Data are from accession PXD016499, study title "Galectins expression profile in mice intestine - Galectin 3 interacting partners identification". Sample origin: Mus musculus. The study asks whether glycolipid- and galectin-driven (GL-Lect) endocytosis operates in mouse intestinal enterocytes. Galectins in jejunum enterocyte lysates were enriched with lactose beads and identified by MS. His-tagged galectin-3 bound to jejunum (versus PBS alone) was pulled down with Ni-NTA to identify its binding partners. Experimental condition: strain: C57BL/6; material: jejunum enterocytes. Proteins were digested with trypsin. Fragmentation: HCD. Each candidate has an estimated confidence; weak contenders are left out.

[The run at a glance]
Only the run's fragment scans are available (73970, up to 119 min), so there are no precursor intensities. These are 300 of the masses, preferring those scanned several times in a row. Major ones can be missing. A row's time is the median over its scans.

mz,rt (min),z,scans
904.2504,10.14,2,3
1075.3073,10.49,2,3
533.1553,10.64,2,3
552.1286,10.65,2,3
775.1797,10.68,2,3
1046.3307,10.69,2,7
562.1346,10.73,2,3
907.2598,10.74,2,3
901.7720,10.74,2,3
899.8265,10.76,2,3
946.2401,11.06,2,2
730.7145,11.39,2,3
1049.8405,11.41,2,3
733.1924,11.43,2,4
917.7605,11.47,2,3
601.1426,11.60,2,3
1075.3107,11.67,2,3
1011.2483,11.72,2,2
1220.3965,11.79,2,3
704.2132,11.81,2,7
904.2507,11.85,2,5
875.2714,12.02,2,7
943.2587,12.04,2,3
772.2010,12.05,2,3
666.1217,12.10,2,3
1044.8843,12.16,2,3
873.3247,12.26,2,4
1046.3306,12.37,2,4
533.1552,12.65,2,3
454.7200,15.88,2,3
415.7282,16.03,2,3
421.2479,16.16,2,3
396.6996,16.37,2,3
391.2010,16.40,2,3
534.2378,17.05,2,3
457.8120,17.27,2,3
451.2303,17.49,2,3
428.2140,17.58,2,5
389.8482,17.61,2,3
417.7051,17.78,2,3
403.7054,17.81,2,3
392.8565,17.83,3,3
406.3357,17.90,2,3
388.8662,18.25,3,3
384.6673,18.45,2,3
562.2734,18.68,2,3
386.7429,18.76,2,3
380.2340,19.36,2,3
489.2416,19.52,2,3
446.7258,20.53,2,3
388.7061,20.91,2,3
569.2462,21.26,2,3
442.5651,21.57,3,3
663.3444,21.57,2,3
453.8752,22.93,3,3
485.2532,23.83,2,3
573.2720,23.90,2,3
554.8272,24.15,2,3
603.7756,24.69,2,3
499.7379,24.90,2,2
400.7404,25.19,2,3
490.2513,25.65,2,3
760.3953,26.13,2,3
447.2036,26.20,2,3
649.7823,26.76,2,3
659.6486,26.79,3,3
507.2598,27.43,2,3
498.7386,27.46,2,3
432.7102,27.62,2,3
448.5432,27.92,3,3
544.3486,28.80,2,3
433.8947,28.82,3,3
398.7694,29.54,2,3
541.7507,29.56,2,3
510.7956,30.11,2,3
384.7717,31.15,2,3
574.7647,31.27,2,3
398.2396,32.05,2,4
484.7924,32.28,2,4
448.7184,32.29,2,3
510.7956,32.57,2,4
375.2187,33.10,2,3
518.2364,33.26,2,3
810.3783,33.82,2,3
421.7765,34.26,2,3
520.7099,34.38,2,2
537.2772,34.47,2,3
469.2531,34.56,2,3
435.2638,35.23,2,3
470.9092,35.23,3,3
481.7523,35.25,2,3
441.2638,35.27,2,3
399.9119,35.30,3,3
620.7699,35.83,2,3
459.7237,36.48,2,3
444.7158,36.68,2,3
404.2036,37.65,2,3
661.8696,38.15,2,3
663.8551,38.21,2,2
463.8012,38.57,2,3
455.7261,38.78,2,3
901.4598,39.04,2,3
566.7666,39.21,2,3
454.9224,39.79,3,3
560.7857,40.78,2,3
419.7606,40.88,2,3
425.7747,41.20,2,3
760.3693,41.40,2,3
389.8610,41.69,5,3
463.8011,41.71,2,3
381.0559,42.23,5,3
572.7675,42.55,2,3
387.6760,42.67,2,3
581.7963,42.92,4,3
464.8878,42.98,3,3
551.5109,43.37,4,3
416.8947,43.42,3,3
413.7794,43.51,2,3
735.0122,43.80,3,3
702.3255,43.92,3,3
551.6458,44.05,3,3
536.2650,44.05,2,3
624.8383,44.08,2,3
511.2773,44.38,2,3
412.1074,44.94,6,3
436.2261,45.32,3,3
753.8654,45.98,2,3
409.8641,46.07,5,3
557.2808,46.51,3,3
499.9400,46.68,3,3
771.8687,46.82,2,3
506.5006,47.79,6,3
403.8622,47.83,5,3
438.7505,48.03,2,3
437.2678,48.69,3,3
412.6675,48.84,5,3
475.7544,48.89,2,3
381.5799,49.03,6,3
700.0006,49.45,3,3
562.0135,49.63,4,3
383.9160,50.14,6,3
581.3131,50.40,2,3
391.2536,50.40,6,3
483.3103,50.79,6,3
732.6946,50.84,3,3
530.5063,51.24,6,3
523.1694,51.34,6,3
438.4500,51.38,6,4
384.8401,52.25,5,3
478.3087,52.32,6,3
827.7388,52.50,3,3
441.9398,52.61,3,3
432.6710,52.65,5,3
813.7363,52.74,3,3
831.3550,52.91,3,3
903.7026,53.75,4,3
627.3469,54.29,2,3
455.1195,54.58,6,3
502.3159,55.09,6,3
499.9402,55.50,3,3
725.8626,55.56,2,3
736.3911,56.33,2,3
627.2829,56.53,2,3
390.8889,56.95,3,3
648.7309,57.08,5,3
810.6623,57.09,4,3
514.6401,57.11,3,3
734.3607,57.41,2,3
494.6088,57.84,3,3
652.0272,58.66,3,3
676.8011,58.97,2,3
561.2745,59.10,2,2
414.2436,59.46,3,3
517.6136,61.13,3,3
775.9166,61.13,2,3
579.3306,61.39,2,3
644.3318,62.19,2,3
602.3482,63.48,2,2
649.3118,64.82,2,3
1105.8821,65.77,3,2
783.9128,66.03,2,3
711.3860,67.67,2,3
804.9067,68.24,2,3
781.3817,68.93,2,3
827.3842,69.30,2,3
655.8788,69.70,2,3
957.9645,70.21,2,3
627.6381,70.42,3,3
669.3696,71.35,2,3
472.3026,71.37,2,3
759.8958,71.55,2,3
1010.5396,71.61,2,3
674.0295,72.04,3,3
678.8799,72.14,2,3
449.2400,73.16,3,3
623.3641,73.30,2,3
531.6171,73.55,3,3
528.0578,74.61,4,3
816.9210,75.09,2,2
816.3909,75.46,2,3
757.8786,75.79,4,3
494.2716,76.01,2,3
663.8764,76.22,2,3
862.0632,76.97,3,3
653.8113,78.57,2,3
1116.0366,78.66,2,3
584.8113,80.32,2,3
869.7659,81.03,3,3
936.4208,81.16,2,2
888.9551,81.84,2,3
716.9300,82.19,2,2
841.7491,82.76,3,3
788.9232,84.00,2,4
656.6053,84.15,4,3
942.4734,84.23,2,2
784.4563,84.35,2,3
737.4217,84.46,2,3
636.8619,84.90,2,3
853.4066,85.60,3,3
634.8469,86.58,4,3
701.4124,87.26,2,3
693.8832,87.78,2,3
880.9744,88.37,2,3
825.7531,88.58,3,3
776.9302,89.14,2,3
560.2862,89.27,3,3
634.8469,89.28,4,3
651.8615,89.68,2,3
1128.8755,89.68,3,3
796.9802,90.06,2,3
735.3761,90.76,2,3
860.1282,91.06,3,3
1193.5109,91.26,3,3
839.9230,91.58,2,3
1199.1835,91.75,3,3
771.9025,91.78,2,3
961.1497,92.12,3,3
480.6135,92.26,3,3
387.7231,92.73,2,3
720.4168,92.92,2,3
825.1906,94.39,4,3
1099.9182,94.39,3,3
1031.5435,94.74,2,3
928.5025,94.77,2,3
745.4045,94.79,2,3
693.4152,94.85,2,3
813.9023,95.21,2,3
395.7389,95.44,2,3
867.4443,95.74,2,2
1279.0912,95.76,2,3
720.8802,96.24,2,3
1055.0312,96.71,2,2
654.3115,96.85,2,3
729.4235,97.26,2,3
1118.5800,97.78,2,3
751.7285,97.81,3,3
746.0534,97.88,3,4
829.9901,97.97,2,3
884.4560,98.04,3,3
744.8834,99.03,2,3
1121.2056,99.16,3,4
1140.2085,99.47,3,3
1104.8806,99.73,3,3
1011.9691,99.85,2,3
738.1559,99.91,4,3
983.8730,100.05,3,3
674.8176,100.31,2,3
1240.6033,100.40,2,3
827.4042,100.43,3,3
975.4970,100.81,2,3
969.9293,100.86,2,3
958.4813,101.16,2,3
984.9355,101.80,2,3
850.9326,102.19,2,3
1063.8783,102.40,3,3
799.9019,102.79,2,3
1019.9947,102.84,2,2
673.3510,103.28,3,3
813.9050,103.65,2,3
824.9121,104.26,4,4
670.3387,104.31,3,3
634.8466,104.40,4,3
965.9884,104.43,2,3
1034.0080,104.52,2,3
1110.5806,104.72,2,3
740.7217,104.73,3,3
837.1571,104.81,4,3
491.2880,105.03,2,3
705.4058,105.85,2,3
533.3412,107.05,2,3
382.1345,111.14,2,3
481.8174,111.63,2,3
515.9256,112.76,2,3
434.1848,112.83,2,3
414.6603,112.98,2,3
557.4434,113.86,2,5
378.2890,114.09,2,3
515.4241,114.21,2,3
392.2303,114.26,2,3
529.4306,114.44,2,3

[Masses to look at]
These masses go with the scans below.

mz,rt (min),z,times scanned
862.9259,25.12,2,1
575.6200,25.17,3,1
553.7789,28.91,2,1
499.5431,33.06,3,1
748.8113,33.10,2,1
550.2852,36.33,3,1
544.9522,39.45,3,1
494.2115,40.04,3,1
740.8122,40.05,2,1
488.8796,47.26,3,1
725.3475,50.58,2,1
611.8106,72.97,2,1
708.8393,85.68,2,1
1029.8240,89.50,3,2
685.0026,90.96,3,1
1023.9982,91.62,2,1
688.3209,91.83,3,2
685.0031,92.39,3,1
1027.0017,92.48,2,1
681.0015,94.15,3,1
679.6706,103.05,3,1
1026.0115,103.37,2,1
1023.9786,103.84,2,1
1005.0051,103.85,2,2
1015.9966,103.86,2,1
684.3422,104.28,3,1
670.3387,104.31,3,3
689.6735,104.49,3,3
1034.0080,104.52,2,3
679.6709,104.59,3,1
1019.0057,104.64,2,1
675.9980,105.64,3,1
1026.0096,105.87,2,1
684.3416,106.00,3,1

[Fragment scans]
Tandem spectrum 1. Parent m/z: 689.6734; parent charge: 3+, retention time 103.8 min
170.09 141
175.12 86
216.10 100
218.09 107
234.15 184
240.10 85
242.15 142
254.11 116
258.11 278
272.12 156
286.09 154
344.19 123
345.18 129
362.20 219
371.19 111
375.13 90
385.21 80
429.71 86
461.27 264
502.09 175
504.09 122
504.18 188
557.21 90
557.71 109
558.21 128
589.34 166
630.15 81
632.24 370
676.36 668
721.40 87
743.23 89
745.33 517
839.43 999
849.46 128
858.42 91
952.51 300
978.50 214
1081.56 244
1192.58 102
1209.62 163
Proposed sequence: [+42.0106]-NM[+15.9949]AEQIIQEIYSQVQSK
Probability correct: 90%
Peak identities: 234.15 is y2+; 362.20 is y3+; 461.27 is y4+; 589.34 is y5+; 676.36 is y6+; 839.43 is y7+; 952.51 is y8+; 1081.56 is y9+; 1209.62 is y10+; 375.13 is b3+; 504.18 is b4+; 632.24 is b5+; 745.33 is b6+; 344.19 is y3-H2O+; 345.18 is y3-NH3+; 1192.58 is y10-NH3+; 240.10 is b2-CH4SO+; 286.09 is b2-H2O+; 216.10 is int. SQ; 242.15 is int. QI; 258.11 is int. EQ; 371.19 is int. EQI

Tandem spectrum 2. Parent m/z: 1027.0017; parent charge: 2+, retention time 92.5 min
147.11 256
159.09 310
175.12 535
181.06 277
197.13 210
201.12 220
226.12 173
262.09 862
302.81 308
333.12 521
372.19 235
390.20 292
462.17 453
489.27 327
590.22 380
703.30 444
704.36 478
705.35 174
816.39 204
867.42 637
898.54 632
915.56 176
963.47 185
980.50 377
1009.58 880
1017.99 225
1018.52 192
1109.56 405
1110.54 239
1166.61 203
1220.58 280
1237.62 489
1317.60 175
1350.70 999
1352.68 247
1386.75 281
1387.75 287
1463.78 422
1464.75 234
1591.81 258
Proposed sequence: NM[+15.9949]AEQIIQEIYSQVQS[+27.9949]K
Probability correct: 90%
Peak identities: 147.11 is y1+; 390.20 is y3+; 489.27 is y4+; 704.36 is y6+; 867.42 is y7+; 980.50 is y8+; 1109.56 is y9+; 1237.62 is y10+; 1350.70 is y11+; 1463.78 is y12+; 1591.81 is y13+; 262.09 is b2+; 333.12 is b3+; 462.17 is b4+; 590.22 is b5+; 703.30 is b6+; 816.39 is b7+; 372.19 is y3-H2O+; 963.47 is y8-NH3+; 1220.58 is y10-NH3+; 1017.99 is precursor-H2O++

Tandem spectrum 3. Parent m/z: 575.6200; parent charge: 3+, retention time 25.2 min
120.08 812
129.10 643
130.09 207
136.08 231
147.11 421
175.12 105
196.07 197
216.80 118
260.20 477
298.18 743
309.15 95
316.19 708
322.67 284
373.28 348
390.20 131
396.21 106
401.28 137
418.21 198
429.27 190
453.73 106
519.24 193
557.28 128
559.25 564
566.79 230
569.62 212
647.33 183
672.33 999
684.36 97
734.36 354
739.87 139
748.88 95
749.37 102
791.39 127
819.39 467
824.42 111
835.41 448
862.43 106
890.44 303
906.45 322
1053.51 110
Proposed sequence: ASRDEIFATSKENEK
Probability correct: 99%
Peak identities: 147.11 is y1+; 390.20 is y3+; 519.24 is y4+; 647.33 is y5+; 734.36 is y6+; 835.41 is y7+; 418.21 is y7++; 906.45 is y8+; 453.73 is y8++; 1053.51 is y9+; 559.25 is b5+; 672.33 is b6+; 819.39 is b7+; 890.44 is b8+; 129.10 is y1-H2O+; 130.09 is y1-NH3+; 569.62 is precursor-H2O+++; 120.08 is F immonium

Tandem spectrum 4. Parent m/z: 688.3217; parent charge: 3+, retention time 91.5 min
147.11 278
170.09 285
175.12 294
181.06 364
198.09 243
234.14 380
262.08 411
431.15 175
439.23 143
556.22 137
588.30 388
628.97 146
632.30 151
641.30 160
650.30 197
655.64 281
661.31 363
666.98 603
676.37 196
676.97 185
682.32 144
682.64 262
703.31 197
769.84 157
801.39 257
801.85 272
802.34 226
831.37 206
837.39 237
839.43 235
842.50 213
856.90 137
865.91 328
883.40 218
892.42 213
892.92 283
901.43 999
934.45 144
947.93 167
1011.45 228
Compared with scan 1, the neutral mass is about 4.06 Da lighter. The peaks in common include that scan's y2+, y6+ and y7+.
Proposed sequence: NM[+15.9949]AEQIIQEIYSQVQSK + a potassium ion in place of a proton (+37.956 Da) (site open)
Probability correct: 90%
Peak identities: 147.11 is y1+; 234.14 is y2+; 676.37 is y6+; 839.43 is y7+; 801.39 is y13++; 865.91 is y14++; 901.43 is y15++; 262.08 is b2+; 703.31 is b6+; 856.90 is y14-H2O++; 892.42 is y15-H2O++; 892.92 is y15-NH3++; 198.09 is b2-CH4SO+; 666.98 is precursor-CH4SO+++; 682.32 is precursor-H2O+++; 682.64 is precursor-NH3+++

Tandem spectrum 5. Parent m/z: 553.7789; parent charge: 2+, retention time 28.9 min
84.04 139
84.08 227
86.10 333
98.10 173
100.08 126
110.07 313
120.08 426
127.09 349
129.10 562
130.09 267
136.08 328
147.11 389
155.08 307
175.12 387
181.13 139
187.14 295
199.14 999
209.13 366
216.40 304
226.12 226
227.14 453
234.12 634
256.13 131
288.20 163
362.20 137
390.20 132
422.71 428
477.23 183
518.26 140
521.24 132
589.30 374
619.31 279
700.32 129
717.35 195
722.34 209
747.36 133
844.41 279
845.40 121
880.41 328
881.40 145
Proposed sequence: [+26.0157]-VTYQAQQDK
Probability correct: 85%
Peak identities: 147.11 is y1+; 880.41 is y7+; 227.14 is b2+; 390.20 is b3+; 518.26 is b4+; 589.30 is b5+; 717.35 is b6+; 845.40 is b7+; 129.10 is y1-H2O+; 130.09 is y1-NH3+; 209.13 is b2-H2O+; 700.32 is b6-NH3+; 98.10 is a1+; 199.14 is a2+; 362.20 is a3+; 84.04 is Q-NH3 immonium; 84.08 is K-NH3 immonium; 136.08 is Y immonium

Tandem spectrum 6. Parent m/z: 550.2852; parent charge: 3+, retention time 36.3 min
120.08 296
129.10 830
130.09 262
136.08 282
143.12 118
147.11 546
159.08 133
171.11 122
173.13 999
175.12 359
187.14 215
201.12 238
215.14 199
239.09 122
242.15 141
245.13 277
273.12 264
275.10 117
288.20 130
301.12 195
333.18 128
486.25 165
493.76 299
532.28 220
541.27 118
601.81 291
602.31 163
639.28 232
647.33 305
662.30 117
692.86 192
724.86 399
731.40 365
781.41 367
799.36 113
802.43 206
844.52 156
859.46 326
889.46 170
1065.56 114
Proposed sequence: TVM[+15.9949]VHGFTLGEKGEK
Probability correct: 90%
Peak identities: 147.11 is y1+; 333.18 is y3+; 647.33 is y6+; 1065.56 is y10+; 601.81 is y11++; 724.86 is y13++; 201.12 is b2+; 129.10 is y1-H2O+; 130.09 is y1-NH3+; 692.86 is y13-CH4SO++; 173.13 is a2+; 120.08 is F immonium

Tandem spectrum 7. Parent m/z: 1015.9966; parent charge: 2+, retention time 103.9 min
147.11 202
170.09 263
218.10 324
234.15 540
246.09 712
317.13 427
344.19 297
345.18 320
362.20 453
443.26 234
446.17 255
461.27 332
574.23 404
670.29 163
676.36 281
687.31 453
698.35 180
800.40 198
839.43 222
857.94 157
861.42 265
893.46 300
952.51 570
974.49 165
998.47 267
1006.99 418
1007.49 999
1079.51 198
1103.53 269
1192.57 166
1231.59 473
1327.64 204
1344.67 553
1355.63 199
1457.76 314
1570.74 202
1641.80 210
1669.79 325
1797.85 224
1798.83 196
Relative to scan 4, the neutral mass is about 31.96 Da lighter. Shared peaks include scan 4's y1+, y2+, y6+ and y7+.
Proposed sequence: NMAEQIIQEIYSQVQSK with a sodium ion in place of a proton (+21.982 Da) (unlocalised)
Probability correct: 90%
Peak identities: 147.11 is y1+; 234.15 is y2+; 362.20 is y3+; 461.27 is y4+; 676.36 is y6+; 839.43 is y7+; 952.51 is y8+; 1103.53 is y9+; 1231.59 is y10+; 1344.67 is y11+; 1457.76 is y12+; 857.94 is y14++; 893.46 is y15++; 246.09 is b2+; 317.13 is b3+; 446.17 is b4+; 574.23 is b5+; 687.31 is b6+; 800.40 is b7+; 1192.57 is b10+; 1355.63 is b11+; 1570.74 is b13+; 1669.79 is b14+; 1797.85 is b15+; 344.19 is y3-H2O+; 345.18 is y3-NH3+; 443.26 is y4-H2O+; 1327.64 is y11-NH3+; 670.29 is b6-NH3+; 218.10 is a2+; 1641.80 is a14+; 1006.99 is precursor-H2O++; 1007.49 is precursor-NH3++

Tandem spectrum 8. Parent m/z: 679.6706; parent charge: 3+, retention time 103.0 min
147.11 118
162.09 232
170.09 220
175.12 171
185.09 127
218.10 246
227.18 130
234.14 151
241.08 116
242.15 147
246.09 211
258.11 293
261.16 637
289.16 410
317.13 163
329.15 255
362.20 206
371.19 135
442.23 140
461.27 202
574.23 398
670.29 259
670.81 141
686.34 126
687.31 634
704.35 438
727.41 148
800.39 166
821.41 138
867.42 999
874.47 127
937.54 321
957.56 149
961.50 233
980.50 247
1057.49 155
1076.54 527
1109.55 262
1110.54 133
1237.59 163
Compared with scan 2, the neutral mass is about 16.00 Da lighter. Shared peaks include scan 2's y1+, y6+, y7+, y8+, y9+ and y10+. Shifted by that mass: that scan's b2+ to 246.09, b3+ to 317.13, b5+ to 574.23, b6+ to 687.31, b7+ to 800.39.
Proposed sequence: NMAEQIIQEIYS[+27.9949]QVQSK
Probability correct: 90%
Peak identities: 147.11 is y1+; 234.14 is y2+; 362.20 is y3+; 461.27 is y4+; 704.35 is y6+; 867.42 is y7+; 980.50 is y8+; 1109.55 is y9+; 1237.59 is y10+; 246.09 is b2+; 317.13 is b3+; 574.23 is b5+; 687.31 is b6+; 800.39 is b7+; 1057.49 is b9+; 686.34 is y6-H2O+; 218.10 is a2+; 227.18 is int. II; 242.15 is int. QI; 258.11 is int. EQ; 329.15 is int. AEQ; 371.19 is int. EQI; 442.23 is int. AEQI

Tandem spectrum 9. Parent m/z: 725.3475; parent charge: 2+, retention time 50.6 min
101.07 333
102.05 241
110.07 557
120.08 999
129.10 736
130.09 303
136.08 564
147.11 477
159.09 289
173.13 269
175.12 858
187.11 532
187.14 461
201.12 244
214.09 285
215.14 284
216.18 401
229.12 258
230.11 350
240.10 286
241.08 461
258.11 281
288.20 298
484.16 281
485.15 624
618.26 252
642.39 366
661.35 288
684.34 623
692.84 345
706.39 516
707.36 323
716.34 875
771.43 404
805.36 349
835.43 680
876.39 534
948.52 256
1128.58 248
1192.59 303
Proposed sequence: QEEDLETM[+15.9949]AVLR
Probability correct: 99%
Peak identities: 175.12 is y1+; 288.20 is y2+; 706.39 is y6+; 835.43 is y7+; 948.52 is y8+; 1192.59 is y10+; 258.11 is b2+; 642.39 is y6-CH4SO+; 771.43 is y7-CH4SO+; 240.10 is b2-H2O+; 241.08 is b2-NH3+; 484.16 is b4-H2O+; 485.15 is b4-NH3+; 101.07 is a1+; 230.11 is a2+; 716.34 is precursor-H2O++; 102.05 is E immonium

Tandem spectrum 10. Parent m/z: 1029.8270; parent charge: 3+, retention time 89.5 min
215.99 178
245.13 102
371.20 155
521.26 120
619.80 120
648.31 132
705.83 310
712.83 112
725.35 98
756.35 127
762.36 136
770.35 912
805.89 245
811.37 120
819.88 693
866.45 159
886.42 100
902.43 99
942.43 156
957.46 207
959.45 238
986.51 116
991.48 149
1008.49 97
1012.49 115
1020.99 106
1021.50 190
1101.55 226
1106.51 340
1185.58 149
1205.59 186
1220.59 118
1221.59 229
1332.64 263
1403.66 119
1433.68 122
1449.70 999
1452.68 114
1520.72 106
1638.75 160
Proposed sequence: DVRPPHVNADHGDEVPFVFGSFFWGMK
Probability correct: 99%
Peak identities: 521.26 is y4+; 902.43 is y7+; 959.45 is y8+; 1106.51 is y9+; 1205.59 is y10+; 1449.70 is y12+; 725.35 is y12++; 371.20 is b3+; 986.51 is b9+; 1101.55 is b10+; 619.80 is b11++; 648.31 is b12++; 705.83 is b13++; 770.35 is b14++; 1638.75 is b15+; 819.88 is b15++; 991.48 is b18++; 1220.59 is b11-H2O+; 1221.59 is b11-NH3+; 811.37 is b15-NH3++; 245.13 is int. PF

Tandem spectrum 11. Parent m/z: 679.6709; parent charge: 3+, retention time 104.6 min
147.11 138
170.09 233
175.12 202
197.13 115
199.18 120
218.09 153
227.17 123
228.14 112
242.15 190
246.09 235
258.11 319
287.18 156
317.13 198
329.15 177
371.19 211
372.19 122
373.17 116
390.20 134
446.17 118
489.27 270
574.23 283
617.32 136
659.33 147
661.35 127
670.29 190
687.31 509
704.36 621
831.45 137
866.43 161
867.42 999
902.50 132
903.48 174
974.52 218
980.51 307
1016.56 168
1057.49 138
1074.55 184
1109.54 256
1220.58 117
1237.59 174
The same precursor as scan 8, but 2 min later. A modification may sit on another residue here, which would move the fragments between the two sites. The peaks in common include scan 8's b6+, b9+, y1+, y6+, y7+, y8+, y9+ and y10+.
Proposed sequence: NMAEQIIQEIYSQVQS[+27.9949]K
Probability correct: 90%
Peak identities: 147.11 is y1+; 390.20 is y3+; 489.27 is y4+; 617.32 is y5+; 704.36 is y6+; 867.42 is y7+; 980.51 is y8+; 1109.54 is y9+; 1237.59 is y10+; 246.09 is b2+; 317.13 is b3+; 446.17 is b4+; 574.23 is b5+; 687.31 is b6+; 1057.49 is b9+; 372.19 is y3-H2O+; 373.17 is y3-NH3+; 1220.58 is y10-NH3+; 670.29 is b6-NH3+; 218.09 is a2+; 199.18 is int. II-CO; 227.17 is int. II; 228.14 is int. QV; 242.15 is int. QI; 258.11 is int. EQ; 329.15 is int. AEQ; 371.19 is int. EQI

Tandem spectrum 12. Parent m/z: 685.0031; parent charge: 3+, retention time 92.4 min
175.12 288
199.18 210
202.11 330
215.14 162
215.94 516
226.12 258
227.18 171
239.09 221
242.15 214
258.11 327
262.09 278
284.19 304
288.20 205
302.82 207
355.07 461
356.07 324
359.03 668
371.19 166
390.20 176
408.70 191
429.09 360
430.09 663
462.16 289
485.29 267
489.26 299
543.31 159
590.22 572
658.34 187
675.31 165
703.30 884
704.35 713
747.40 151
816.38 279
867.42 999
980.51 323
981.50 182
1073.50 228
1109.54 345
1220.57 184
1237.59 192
The same neutral mass as scan 2, in a different charge state and at about the same time. The peaks in common include scan 2's b7+, y3+, y4+, y6+, y7+, y8+, y9+ and y10+.
Proposed sequence: NM[+15.9949]AEQIIQEIYSQVQS[+27.9949]K
Probability correct: 90%
Peak identities: 390.20 is y3+; 489.26 is y4+; 704.35 is y6+; 867.42 is y7+; 980.51 is y8+; 1109.54 is y9+; 1237.59 is y10+; 262.09 is b2+; 462.16 is b4+; 590.22 is b5+; 703.30 is b6+; 816.38 is b7+; 1073.50 is b9+; 1220.57 is y10-NH3+; 675.31 is a6+; 199.18 is int. II-CO; 227.18 is int. II; 242.15 is int. QI; 258.11 is int. EQ; 371.19 is int. EQI

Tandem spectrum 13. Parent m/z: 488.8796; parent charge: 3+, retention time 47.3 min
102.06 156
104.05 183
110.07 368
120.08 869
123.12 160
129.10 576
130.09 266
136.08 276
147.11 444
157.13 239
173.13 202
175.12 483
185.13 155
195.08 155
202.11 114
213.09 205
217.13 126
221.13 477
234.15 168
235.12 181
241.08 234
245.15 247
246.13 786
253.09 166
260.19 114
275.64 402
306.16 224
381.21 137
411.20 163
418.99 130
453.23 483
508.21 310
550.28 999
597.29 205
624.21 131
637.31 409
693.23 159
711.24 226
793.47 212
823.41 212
Proposed sequence: EEMDHSVSPFMR
Probability correct: 99%
Peak identities: 175.12 is y1+; 306.16 is y2+; 453.23 is y3+; 550.28 is y4+; 275.64 is y4++; 637.31 is y5+; 823.41 is y7+; 241.08 is b2-H2O+; 624.21 is b5-H2O+; 711.24 is b6-H2O+; 102.06 is a1+; 253.09 is int. DH; 411.20 is int. HSVS; 104.05 is M immonium; 110.07 is H immonium; 120.08 is F immonium

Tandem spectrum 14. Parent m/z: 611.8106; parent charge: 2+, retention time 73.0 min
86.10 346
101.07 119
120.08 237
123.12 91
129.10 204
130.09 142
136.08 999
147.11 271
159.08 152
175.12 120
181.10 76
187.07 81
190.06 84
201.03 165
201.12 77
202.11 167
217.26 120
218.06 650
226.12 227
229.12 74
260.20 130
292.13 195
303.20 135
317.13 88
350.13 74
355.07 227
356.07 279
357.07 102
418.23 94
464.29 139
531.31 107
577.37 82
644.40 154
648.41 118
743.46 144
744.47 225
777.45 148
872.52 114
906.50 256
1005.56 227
Proposed sequence: GC[+57.0215]VEEALGFLK
Probability correct: 99%
Peak identities: 147.11 is y1+; 260.20 is y2+; 464.29 is y4+; 577.37 is y5+; 648.41 is y6+; 777.45 is y7+; 906.50 is y8+; 1005.56 is y9+; 218.06 is b2+; 317.13 is b3+; 129.10 is y1-H2O+; 130.09 is y1-NH3+; 190.06 is a2+; 86.10 is L/I immonium; 120.08 is F immonium

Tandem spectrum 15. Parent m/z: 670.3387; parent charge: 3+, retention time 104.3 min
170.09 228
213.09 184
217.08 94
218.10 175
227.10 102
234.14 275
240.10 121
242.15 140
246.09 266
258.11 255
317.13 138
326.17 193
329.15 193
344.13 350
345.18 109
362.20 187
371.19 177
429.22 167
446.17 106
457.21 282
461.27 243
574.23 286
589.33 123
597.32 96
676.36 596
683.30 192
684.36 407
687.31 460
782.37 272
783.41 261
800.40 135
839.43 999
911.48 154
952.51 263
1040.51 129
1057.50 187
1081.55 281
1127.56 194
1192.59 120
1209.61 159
Against scan 7, the neutral mass is about 21.98 Da lighter. Recurring here: scan 7's b6+, b7+, y2+, y3+, y4+, y6+, y7+ and y8+. Moved by the same mass: that scan's y9+ to 1081.55, y10+ to 1209.61.
Proposed sequence: NMAEQIIQEIYSQVQSK
Probability correct: 99%
Peak identities: 234.14 is y2+; 362.20 is y3+; 461.27 is y4+; 589.33 is y5+; 676.36 is y6+; 839.43 is y7+; 952.51 is y8+; 1081.55 is y9+; 1209.61 is y10+; 246.09 is b2+; 317.13 is b3+; 446.17 is b4+; 574.23 is b5+; 687.31 is b6+; 800.40 is b7+; 1057.50 is b9+; 345.18 is y3-NH3+; 1192.59 is y10-NH3+; 218.10 is a2+; 240.10 is int. EQ-H2O; 242.15 is int. QI; 258.11 is int. EQ; 329.15 is int. AEQ; 371.19 is int. EQI

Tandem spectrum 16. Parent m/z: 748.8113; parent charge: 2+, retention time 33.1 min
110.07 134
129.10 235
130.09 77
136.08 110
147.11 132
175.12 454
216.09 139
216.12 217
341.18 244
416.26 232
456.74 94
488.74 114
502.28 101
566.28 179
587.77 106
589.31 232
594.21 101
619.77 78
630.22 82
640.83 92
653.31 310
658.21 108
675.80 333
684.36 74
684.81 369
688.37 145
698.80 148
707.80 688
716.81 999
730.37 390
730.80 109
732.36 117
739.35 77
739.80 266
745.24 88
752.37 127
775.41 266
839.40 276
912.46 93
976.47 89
Proposed sequence: EEM[+15.9949]DHSVSPFM[+15.9949]R
Probability correct: 99%
Peak identities: 175.12 is y1+; 566.28 is y4+; 653.31 is y5+; 752.37 is y6+; 839.40 is y7+; 976.47 is y8+; 488.74 is y8++; 619.77 is y10++; 658.21 is b5+; 745.24 is b6+; 502.28 is y4-CH4SO+; 589.31 is y5-CH4SO+; 688.37 is y6-CH4SO+; 775.41 is y7-CH4SO+; 912.46 is y8-CH4SO+; 456.74 is y8-CH4SO++; 587.77 is y10-CH4SO++; 594.21 is b5-CH4SO+; 630.22 is a5+; 716.81 is precursor-CH4SO++; 739.80 is precursor-H2O++; 110.07 is H immonium

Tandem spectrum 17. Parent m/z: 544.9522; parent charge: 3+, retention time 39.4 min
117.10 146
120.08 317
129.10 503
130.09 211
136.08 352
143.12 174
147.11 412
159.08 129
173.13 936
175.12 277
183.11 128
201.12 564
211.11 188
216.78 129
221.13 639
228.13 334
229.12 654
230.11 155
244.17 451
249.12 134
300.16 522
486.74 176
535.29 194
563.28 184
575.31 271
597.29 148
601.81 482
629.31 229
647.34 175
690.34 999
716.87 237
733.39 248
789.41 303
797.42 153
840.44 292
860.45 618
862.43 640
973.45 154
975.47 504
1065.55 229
Against scan 6, this peptide measures about 16.00 Da lighter. The peaks in common include scan 6's b2+, y1+, y6+, y10+ and y11++. Moved by the same mass, divided by the ion's charge: that scan's y13++ to 716.87.
Proposed sequence: TVMVHGFTLGEKGEK
Probability correct: 90%
Peak identities: 147.11 is y1+; 647.34 is y6+; 1065.55 is y10+; 601.81 is y11++; 716.87 is y13++; 201.12 is b2+; 129.10 is y1-H2O+; 130.09 is y1-NH3+; 183.11 is b2-H2O+; 173.13 is a2+; 120.08 is F immonium
Likely interfering peptide: IDAVDAETVR/2 at m/z 544.78, with 175.12 is y1+; 229.12 is b2+; 300.16 is b3+; 575.31 is y5+; 690.34 is y6+; 789.41 is y7+; 860.45 is y8+; 975.47 is y9+

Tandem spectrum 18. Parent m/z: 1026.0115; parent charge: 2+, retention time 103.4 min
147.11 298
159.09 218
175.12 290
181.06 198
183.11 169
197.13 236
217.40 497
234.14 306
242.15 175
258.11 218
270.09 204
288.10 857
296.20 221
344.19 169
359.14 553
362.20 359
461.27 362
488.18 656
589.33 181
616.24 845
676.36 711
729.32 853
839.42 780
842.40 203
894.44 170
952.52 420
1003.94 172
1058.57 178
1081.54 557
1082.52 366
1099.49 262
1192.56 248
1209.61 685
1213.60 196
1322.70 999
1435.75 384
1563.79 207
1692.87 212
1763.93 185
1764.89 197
Relative to scan 1, this peptide measures about 15.99 Da lighter. The peaks in common include scan 1's y3+, y4+, y5+, y6+, y7+, y8+, y9+ and y10+. Shifted by that mass: that scan's b3+ to 359.14, b4+ to 488.18, b5+ to 616.24, b6+ to 729.32.
Proposed sequence: [+42.0106]-NMAEQIIQEIYSQVQSK
Probability correct: 85%
Peak identities: 147.11 is y1+; 234.14 is y2+; 362.20 is y3+; 461.27 is y4+; 589.33 is y5+; 676.36 is y6+; 839.42 is y7+; 952.52 is y8+; 1081.54 is y9+; 1209.61 is y10+; 1322.70 is y11+; 1435.75 is y12+; 1692.87 is y14+; 1763.93 is y15+; 288.10 is b2+; 359.14 is b3+; 488.18 is b4+; 616.24 is b5+; 729.32 is b6+; 842.40 is b7+; 1099.49 is b9+; 344.19 is y3-H2O+; 1192.56 is y10-NH3+; 270.09 is b2-H2O+; 242.15 is int. QI; 258.11 is int. EQ

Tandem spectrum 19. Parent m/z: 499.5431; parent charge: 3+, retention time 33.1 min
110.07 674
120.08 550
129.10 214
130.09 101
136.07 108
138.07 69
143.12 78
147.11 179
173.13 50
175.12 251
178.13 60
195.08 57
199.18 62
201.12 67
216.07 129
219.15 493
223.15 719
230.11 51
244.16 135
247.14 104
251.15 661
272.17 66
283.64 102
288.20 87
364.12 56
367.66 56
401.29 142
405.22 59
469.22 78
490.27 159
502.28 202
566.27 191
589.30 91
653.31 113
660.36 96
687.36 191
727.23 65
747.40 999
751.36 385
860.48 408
The same neutral mass as scan 16, at another charge and at about the same time. Shared peaks include that scan's y1+, y4+ and y5+.
Proposed sequence: EEM[+15.9949]DHSVSPFM[+15.9949]R
Probability correct: 90%
Peak identities: 175.12 is y1+; 469.22 is y3+; 566.27 is y4+; 283.64 is y4++; 653.31 is y5+; 502.28 is y4-CH4SO+; 589.30 is y5-CH4SO+; 364.12 is b6-H2O++; 110.07 is H immonium; 120.08 is F immonium
Likely interfering peptide: HLSSGDLLR/2 at m/z 499.27, with 251.15 is b2+; 288.20 is y2+; 401.29 is y3+; 660.36 is y6+; 747.40 is y7+; 860.48 is y8+

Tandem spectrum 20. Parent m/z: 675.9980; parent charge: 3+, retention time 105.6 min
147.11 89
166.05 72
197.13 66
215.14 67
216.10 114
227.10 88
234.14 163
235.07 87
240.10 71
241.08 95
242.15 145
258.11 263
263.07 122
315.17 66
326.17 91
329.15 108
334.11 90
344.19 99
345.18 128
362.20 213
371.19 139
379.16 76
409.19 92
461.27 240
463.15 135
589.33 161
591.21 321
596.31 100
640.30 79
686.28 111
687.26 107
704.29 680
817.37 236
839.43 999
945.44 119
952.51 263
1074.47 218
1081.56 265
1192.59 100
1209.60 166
Relative to scan 15, this peptide measures about 16.98 Da heavier. Shared peaks include that scan's y2+, y3+, y4+, y5+, y7+, y8+, y9+ and y10+. Moved by the same mass: that scan's b2+ to 263.07, b3+ to 334.11, b4+ to 463.15, b5+ to 591.21, b6+ to 704.29.
Proposed sequence: N[+0.9840]M[+15.9949]AEQIIQEIYSQVQSK
Probability correct: 99%
Peak identities: 147.11 is y1+; 234.14 is y2+; 362.20 is y3+; 461.27 is y4+; 589.33 is y5+; 839.43 is y7+; 952.51 is y8+; 1081.56 is y9+; 1209.60 is y10+; 263.07 is b2+; 334.11 is b3+; 463.15 is b4+; 591.21 is b5+; 704.29 is b6+; 817.37 is b7+; 945.44 is b8+; 1074.47 is b9+; 344.19 is y3-H2O+; 345.18 is y3-NH3+; 1192.59 is y10-NH3+; 596.31 is y10-H2O++; 640.30 is b6-CH4SO+; 686.28 is b6-H2O+; 687.26 is b6-NH3+; 235.07 is a2+; 216.10 is int. SQ; 240.10 is int. EQ-H2O; 242.15 is int. QI; 258.11 is int. EQ; 315.17 is int. SQV; 329.15 is int. AEQ; 371.19 is int. EQI; 379.16 is int. YSQ

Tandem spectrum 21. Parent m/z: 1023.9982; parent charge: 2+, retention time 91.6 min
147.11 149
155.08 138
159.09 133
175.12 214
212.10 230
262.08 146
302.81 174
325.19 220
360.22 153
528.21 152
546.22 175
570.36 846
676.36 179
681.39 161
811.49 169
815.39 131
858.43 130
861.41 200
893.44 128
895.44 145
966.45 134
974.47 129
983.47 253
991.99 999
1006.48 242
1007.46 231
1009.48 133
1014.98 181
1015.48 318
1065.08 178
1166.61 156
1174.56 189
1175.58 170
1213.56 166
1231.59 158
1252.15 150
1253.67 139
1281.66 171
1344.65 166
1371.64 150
Proposed sequence: no confident match

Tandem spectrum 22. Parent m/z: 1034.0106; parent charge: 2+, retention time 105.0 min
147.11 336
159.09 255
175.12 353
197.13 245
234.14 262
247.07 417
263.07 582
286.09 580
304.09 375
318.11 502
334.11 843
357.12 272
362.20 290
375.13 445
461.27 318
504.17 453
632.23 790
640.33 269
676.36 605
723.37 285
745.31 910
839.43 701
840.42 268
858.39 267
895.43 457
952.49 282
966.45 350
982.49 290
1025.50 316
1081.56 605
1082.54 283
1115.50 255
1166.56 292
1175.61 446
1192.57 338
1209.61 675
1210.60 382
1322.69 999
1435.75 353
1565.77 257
The same neutral mass as scan 1, at another charge. The peaks in common include that scan's b6+, y2+, y3+, y4+, y6+, y7+, y9+ and y10+.
Proposed sequence: [+42.0106]-NM[+15.9949]AEQIIQEIYSQVQSK
Probability correct: 90%
Peak identities: 147.11 is y1+; 234.14 is y2+; 362.20 is y3+; 461.27 is y4+; 676.36 is y6+; 839.43 is y7+; 1081.56 is y9+; 1209.61 is y10+; 1322.69 is y11+; 304.09 is b2+; 375.13 is b3+; 504.17 is b4+; 632.23 is b5+; 745.31 is b6+; 858.39 is b7+; 1115.50 is b9+; 1192.57 is y10-NH3+; 286.09 is b2-H2O+; 357.12 is b3-H2O+; 1025.50 is precursor-NH3++

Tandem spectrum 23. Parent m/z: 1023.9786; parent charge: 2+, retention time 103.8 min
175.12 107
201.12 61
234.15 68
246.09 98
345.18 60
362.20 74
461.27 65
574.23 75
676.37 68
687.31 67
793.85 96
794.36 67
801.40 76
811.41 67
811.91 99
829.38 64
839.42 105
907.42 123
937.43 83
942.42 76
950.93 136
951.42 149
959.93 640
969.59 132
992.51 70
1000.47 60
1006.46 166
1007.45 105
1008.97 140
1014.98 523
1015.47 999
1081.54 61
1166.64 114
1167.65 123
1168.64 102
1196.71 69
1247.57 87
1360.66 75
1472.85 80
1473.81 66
Relative to scan 15, the neutral mass is about 37.95 Da heavier. The peaks in common include that scan's b2+, b5+, b6+, y2+, y3+, y4+, y6+ and y7+. Moved by the same mass: that scan's y10+ to 1247.57.
Proposed sequence: NMAEQIIQEIYSQVQSK plus a calcium ion in place of two protons (+37.947 Da), site not determined
Probability correct: 90%
Peak identities: 234.15 is y2+; 362.20 is y3+; 461.27 is y4+; 676.37 is y6+; 839.42 is y7+; 1247.57 is y10+; 1360.66 is y11+; 801.40 is y13++; 246.09 is b2+; 574.23 is b5+; 687.31 is b6+; 345.18 is y3-NH3+; 1014.98 is precursor-H2O++; 1015.47 is precursor-NH3++

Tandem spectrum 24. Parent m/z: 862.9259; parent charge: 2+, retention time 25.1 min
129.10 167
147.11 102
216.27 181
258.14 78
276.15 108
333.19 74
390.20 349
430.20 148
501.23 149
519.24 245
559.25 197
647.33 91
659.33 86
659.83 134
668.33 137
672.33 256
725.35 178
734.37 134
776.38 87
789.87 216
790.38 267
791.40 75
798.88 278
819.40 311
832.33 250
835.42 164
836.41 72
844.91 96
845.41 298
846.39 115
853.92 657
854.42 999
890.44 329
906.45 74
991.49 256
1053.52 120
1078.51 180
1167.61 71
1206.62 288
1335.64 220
Same neutral mass as scan 3, at another charge and at about the same time. The peaks in common include scan 3's y1+, y3+, y4+, y5+, y6+, y7+, y8+ and y9+.
Proposed sequence: ASRDEIFATSKENEK
Probability correct: 99%
Peak identities: 147.11 is y1+; 276.15 is y2+; 390.20 is y3+; 519.24 is y4+; 647.33 is y5+; 734.37 is y6+; 835.42 is y7+; 906.45 is y8+; 1053.52 is y9+; 430.20 is b4+; 559.25 is b5+; 672.33 is b6+; 819.40 is b7+; 890.44 is b8+; 991.49 is b9+; 1078.51 is b10+; 1206.62 is b11+; 1335.64 is b12+; 668.33 is b12++; 725.35 is b13++; 789.87 is b14++; 129.10 is y1-H2O+; 258.14 is y2-H2O+; 501.23 is y4-H2O+; 659.33 is b12-H2O++; 659.83 is b12-NH3++; 791.40 is a7+; 853.92 is precursor-H2O++; 854.42 is precursor-NH3++; 790.38 is b14++ iso1

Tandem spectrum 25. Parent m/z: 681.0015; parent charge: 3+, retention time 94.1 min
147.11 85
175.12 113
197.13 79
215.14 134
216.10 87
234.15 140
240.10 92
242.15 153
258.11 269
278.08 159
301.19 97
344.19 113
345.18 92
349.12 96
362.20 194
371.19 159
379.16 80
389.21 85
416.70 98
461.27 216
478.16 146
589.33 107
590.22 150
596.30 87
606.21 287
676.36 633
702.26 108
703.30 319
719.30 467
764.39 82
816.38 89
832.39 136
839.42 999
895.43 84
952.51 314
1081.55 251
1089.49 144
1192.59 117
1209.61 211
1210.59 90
Compared with scan 15, this peptide measures about 31.99 Da heavier. Recurring here: scan 15's y3+, y4+, y5+, y6+, y7+, y8+, y9+ and y10+. Shifted by that mass: scan 15's b2+ to 278.08, b3+ to 349.12, b4+ to 478.16, b5+ to 606.21, b6+ to 719.30.
Proposed sequence: NM[+31.9898]AEQIIQEIYSQVQSK
Probability correct: 85%
Peak identities: 147.11 is y1+; 234.15 is y2+; 362.20 is y3+; 461.27 is y4+; 589.33 is y5+; 676.36 is y6+; 839.42 is y7+; 952.51 is y8+; 1081.55 is y9+; 1209.61 is y10+; 278.08 is b2+; 349.12 is b3+; 478.16 is b4+; 606.21 is b5+; 719.30 is b6+; 832.39 is b7+; 1089.49 is b9+; 344.19 is y3-H2O+; 345.18 is y3-NH3+; 1192.59 is y10-NH3+; 596.30 is y10-H2O++; 216.10 is int. SQ; 240.10 is int. EQ-H2O; 242.15 is int. QI; 258.11 is int. EQ; 371.19 is int. EQI; 379.16 is int. YSQ

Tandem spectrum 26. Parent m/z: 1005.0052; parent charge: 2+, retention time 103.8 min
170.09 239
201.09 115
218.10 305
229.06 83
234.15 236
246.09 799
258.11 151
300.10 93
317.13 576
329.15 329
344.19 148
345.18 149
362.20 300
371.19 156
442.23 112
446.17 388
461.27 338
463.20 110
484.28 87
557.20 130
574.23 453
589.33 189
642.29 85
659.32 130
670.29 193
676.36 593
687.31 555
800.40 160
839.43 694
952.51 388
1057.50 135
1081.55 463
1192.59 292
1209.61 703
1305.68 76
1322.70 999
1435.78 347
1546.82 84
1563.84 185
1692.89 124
Same neutral mass as scan 15, at another charge and at about the same time. Shared peaks include scan 15's y3+, y4+, y5+, y6+, y7+, y8+, y9+ and y10+.
Proposed sequence: NMAEQIIQEIYSQVQSK
Probability correct: 99%
Peak identities: 234.15 is y2+; 362.20 is y3+; 461.27 is y4+; 589.33 is y5+; 676.36 is y6+; 839.43 is y7+; 952.51 is y8+; 1081.55 is y9+; 1209.61 is y10+; 1322.70 is y11+; 1435.78 is y12+; 1563.84 is y13+; 1692.89 is y14+; 246.09 is b2+; 317.13 is b3+; 446.17 is b4+; 574.23 is b5+; 687.31 is b6+; 800.40 is b7+; 1057.50 is b9+; 344.19 is y3-H2O+; 345.18 is y3-NH3+; 1192.59 is y10-NH3+; 1305.68 is y11-NH3+; 1546.82 is y13-NH3+; 229.06 is b2-NH3+; 300.10 is b3-NH3+; 557.20 is b5-NH3+; 670.29 is b6-NH3+; 218.10 is a2+; 659.32 is a6+; 201.09 is int. AE; 329.15 is int. AEQ; 371.19 is int. EQI; 442.23 is int. AEQI; 484.28 is int. EQII

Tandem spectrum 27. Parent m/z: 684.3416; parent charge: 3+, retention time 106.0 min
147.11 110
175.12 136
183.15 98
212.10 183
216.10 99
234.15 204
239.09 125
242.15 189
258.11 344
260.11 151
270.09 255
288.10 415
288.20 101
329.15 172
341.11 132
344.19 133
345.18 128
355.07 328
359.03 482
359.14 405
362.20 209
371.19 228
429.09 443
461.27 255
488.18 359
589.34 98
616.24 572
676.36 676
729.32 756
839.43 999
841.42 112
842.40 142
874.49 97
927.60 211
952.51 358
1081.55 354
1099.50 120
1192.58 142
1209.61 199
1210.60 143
Compared with scan 4, the neutral mass is about 11.94 Da lighter. The peaks in common include scan 4's y1+, y2+, y6+ and y7+.
Proposed sequence: [+26.0157]-NM[+15.9949]AEQIIQEIYSQVQSK
Probability correct: 90%
Peak identities: 147.11 is y1+; 234.15 is y2+; 362.20 is y3+; 461.27 is y4+; 589.34 is y5+; 676.36 is y6+; 839.43 is y7+; 952.51 is y8+; 1081.55 is y9+; 1209.61 is y10+; 288.10 is b2+; 359.14 is b3+; 488.18 is b4+; 616.24 is b5+; 729.32 is b6+; 842.40 is b7+; 1099.50 is b9+; 344.19 is y3-H2O+; 345.18 is y3-NH3+; 1192.58 is y10-NH3+; 270.09 is b2-H2O+; 260.11 is a2+; 216.10 is int. SQ; 242.15 is int. QI; 258.11 is int. EQ; 329.15 is int. AEQ; 371.19 is int. EQI

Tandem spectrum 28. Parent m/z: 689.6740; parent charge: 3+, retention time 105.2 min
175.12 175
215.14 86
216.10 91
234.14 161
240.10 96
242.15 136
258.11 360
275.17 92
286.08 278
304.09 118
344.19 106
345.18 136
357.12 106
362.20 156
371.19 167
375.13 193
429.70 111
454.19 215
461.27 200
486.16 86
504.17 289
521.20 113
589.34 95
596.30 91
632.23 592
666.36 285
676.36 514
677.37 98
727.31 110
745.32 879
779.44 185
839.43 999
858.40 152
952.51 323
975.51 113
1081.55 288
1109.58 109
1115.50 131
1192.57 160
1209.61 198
The same precursor as scan 1. The peaks in common include scan 1's y3+, y4+, y5+, y6+, y7+, y8+, y9+ and y10+.
Proposed sequence: [+42.0106]-NM[+15.9949]AEQIIQEIYSQVQSK
Probability correct: 90%
Peak identities: 234.14 is y2+; 362.20 is y3+; 461.27 is y4+; 589.34 is y5+; 676.36 is y6+; 839.43 is y7+; 952.51 is y8+; 1081.55 is y9+; 1209.61 is y10+; 304.09 is b2+; 375.13 is b3+; 504.17 is b4+; 632.23 is b5+; 745.32 is b6+; 858.40 is b7+; 1115.50 is b9+; 344.19 is y3-H2O+; 345.18 is y3-NH3+; 1192.57 is y10-NH3+; 596.30 is y10-H2O++; 240.10 is b2-CH4SO+; 286.08 is b2-H2O+; 357.12 is b3-H2O+; 486.16 is b4-H2O+; 727.31 is b6-H2O+; 216.10 is int. SQ; 242.15 is int. QI; 258.11 is int. EQ; 371.19 is int. EQI

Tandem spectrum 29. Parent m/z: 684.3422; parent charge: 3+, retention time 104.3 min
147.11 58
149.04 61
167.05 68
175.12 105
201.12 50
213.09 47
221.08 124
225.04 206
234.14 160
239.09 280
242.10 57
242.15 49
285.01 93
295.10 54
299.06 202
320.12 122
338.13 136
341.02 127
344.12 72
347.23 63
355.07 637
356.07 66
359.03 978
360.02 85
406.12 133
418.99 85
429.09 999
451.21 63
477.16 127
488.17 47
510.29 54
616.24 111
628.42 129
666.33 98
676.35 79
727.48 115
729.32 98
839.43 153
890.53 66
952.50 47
Proposed sequence: [+26.0157]-NM[+15.9949]AEQIIQEIYSQVQSK
Probability correct: 40%
Peak identities: 147.11 is y1+; 234.14 is y2+; 676.35 is y6+; 839.43 is y7+; 952.50 is y8+; 488.17 is b4+; 616.24 is b5+; 729.32 is b6+

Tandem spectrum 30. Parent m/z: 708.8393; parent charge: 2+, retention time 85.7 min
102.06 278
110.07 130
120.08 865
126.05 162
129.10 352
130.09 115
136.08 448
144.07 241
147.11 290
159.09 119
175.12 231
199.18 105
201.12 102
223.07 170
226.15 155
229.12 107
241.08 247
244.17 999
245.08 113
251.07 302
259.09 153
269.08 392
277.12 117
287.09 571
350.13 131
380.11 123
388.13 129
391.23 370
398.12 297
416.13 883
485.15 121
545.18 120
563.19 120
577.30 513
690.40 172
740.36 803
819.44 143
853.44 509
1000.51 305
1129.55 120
Proposed sequence: [-17.0265]-QEEDLETMAVLR
Probability correct: 90%
Peak identities: 175.12 is y1+; 819.44 is y7+; 241.08 is b2+; 485.15 is b4+; 223.07 is b2-H2O+; 102.06 is E immonium

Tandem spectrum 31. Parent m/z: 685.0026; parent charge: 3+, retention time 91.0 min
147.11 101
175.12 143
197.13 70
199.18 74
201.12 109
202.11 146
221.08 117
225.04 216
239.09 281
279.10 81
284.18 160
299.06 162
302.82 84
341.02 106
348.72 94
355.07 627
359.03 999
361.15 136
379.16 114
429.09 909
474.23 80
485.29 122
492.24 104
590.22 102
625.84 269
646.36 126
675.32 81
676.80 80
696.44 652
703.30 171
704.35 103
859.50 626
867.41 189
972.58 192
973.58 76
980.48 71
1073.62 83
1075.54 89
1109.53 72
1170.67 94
Proposed sequence: NM[+15.9949]AEQIIQEIYSQVQS[+27.9949]K
Probability correct: 20%
Lower-ranked matches: NM[+15.9949]AEQIIQEIYS[+27.9949]QVQSK 20%
Too few site-determining ions to place the modification firmly.
Peak identities under the best match: 147.11 is y1+; 704.35 is y6+; 867.41 is y7+; 980.48 is y8+; 1109.53 is y9+; 590.22 is b5+; 703.30 is b6+

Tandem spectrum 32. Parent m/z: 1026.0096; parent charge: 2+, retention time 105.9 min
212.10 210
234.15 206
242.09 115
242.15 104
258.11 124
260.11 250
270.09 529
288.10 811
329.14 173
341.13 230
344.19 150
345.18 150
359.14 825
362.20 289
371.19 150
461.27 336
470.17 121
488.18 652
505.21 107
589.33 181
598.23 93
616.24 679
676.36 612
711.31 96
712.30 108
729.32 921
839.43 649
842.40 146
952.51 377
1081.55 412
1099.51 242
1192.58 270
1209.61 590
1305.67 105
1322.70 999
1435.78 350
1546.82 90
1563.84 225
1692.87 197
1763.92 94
The same precursor as scan 18, but 3 min later. The peaks in common include that scan's y7+, y8+, y9+, y10+, y11+, y12+, y14+ and y15+.
Proposed sequence: [+42.0106]-NMAEQIIQEIYSQVQSK
Probability correct: 55%
Peak identities: 234.15 is y2+; 362.20 is y3+; 461.27 is y4+; 589.33 is y5+; 676.36 is y6+; 839.43 is y7+; 952.51 is y8+; 1081.55 is y9+; 1209.61 is y10+; 1322.70 is y11+; 1435.78 is y12+; 1563.84 is y13+; 1692.87 is y14+; 1763.92 is y15+; 288.10 is b2+; 359.14 is b3+; 488.18 is b4+; 616.24 is b5+; 729.32 is b6+; 842.40 is b7+; 1099.51 is b9+; 344.19 is y3-H2O+; 345.18 is y3-NH3+; 1192.58 is y10-NH3+; 1305.67 is y11-NH3+; 1546.82 is y13-NH3+; 270.09 is b2-H2O+; 341.13 is b3-H2O+; 470.17 is b4-H2O+; 598.23 is b5-H2O+; 711.31 is b6-H2O+; 712.30 is b6-NH3+; 260.11 is a2+; 242.15 is int. QI; 258.11 is int. EQ; 329.14 is int. AEQ; 371.19 is int. EQI

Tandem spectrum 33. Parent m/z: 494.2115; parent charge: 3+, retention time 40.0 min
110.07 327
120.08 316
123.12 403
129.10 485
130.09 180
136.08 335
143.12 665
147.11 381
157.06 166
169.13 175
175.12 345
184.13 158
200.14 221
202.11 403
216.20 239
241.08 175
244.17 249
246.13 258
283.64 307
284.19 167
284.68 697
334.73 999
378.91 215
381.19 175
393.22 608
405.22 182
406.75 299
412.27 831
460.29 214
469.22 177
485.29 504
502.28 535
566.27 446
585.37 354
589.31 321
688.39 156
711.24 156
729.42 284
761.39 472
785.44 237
Relative to scan 19, this peptide measures about 15.99 Da lighter. Shared peaks include scan 19's y1+, y3+, y4+ and y4++.
Proposed sequence: EEMDHSVSPFM[+15.9949]R
Probability correct: 90%
Peak identities: 175.12 is y1+; 469.22 is y3+; 566.27 is y4+; 283.64 is y4++; 405.22 is y3-CH4SO+; 502.28 is y4-CH4SO+; 589.31 is y5-CH4SO+; 241.08 is b2-H2O+; 711.24 is b6-H2O+; 110.07 is H immonium; 120.08 is F immonium

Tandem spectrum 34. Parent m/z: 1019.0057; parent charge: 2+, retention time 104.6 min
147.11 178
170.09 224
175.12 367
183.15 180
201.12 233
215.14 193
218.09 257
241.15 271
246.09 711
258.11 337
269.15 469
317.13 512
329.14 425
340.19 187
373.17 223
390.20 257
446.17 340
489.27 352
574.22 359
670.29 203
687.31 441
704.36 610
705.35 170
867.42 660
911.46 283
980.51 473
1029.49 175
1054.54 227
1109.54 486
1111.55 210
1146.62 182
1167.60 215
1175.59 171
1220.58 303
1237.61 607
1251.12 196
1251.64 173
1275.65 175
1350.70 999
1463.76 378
Same neutral mass as scan 11, in a different charge state and at about the same time. Shared peaks include scan 11's y1+, y3+, y4+, y6+, y7+, y8+, y9+ and y10+.
Proposed sequence: NMAEQIIQEIYSQVQS[+27.9949]K
Probability correct: 90%
Peak identities: 147.11 is y1+; 390.20 is y3+; 489.27 is y4+; 704.36 is y6+; 867.42 is y7+; 980.51 is y8+; 1109.54 is y9+; 1237.61 is y10+; 1350.70 is y11+; 1463.76 is y12+; 246.09 is b2+; 317.13 is b3+; 446.17 is b4+; 574.22 is b5+; 687.31 is b6+; 373.17 is y3-NH3+; 1220.58 is y10-NH3+; 670.29 is b6-NH3+; 218.09 is a2+; 329.14 is int. AEQ

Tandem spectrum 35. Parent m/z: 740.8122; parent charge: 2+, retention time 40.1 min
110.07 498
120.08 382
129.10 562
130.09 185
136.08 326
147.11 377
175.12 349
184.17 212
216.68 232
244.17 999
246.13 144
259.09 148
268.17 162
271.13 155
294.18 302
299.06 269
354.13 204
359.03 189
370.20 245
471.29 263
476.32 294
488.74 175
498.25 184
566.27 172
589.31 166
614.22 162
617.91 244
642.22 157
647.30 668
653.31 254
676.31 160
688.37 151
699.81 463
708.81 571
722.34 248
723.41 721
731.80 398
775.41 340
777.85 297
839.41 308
Against scan 19, the neutral mass is about 16.00 Da lighter. Shared peaks include scan 19's y1+, y4+ and y5+.
Proposed sequence: EEMDHSVSPFM[+15.9949]R
Probability correct: 99%
Peak identities: 175.12 is y1+; 566.27 is y4+; 653.31 is y5+; 839.41 is y7+; 488.74 is y8++; 259.09 is b2+; 642.22 is b5+; 589.31 is y5-CH4SO+; 775.41 is y7-CH4SO+; 614.22 is a5+; 708.81 is precursor-CH4SO++; 731.80 is precursor-H2O++; 110.07 is H immonium; 120.08 is F immonium

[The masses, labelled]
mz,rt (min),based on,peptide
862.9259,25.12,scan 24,ASRDEIFATSKENEK
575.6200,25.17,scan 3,ASRDEIFATSKENEK
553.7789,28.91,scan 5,[+26.0157]-VTYQAQQDK
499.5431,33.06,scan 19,EEM[+15.9949]DHSVSPFM[+15.9949]R
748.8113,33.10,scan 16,EEM[+15.9949]DHSVSPFM[+15.9949]R
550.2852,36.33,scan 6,TVM[+15.9949]VHGFTLGEKGEK
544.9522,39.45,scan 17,TVMVHGFTLGEKGEK
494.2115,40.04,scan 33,EEMDHSVSPFM[+15.9949]R
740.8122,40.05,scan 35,EEMDHSVSPFM[+15.9949]R
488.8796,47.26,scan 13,EEMDHSVSPFMR
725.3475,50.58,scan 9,QEEDLETM[+15.9949]AVLR
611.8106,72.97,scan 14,GC[+57.0215]VEEALGFLK
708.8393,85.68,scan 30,[-17.0265]-QEEDLETMAVLR
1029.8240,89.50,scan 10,DVRPPHVNADHGDEVPFVFGSFFWGMK
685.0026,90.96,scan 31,NM[+15.9949]AEQIIQEIYSQVQS[+27.9949]K (only a guess)
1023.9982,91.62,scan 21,unlabelled
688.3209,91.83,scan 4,NM[+15.9949]AEQIIQEIYSQVQSK with a potassium ion in place of a proton (+37.956 Da); the site is not settled
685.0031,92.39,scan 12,NM[+15.9949]AEQIIQEIYSQVQS[+27.9949]K
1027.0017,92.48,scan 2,NM[+15.9949]AEQIIQEIYSQVQS[+27.9949]K
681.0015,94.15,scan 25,NM[+31.9898]AEQIIQEIYSQVQSK
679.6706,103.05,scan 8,NMAEQIIQEIYS[+27.9949]QVQSK
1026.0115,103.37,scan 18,[+42.0106]-NMAEQIIQEIYSQVQSK
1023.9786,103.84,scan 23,NMAEQIIQEIYSQVQSK + a calcium ion in place of two protons (+37.947 Da) (site open)
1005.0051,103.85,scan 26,NMAEQIIQEIYSQVQSK
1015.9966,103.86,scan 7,"NMAEQIIQEIYSQVQSK plus a sodium ion in place of a proton (+21.982 Da), site not determined"
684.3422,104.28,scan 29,[+26.0157]-NM[+15.9949]AEQIIQEIYSQVQSK (only a guess)
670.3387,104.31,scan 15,NMAEQIIQEIYSQVQSK
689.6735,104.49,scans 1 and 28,[+42.0106]-NM[+15.9949]AEQIIQEIYSQVQSK
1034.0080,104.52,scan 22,[+42.0106]-NM[+15.9949]AEQIIQEIYSQVQSK
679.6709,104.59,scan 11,NMAEQIIQEIYSQVQS[+27.9949]K
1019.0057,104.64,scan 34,NMAEQIIQEIYSQVQS[+27.9949]K
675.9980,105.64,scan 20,N[+0.9840]M[+15.9949]AEQIIQEIYSQVQSK
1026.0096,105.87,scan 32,[+42.0106]-NMAEQIIQEIYSQVQSK (uncertain)
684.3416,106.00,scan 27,[+26.0157]-NM[+15.9949]AEQIIQEIYSQVQSK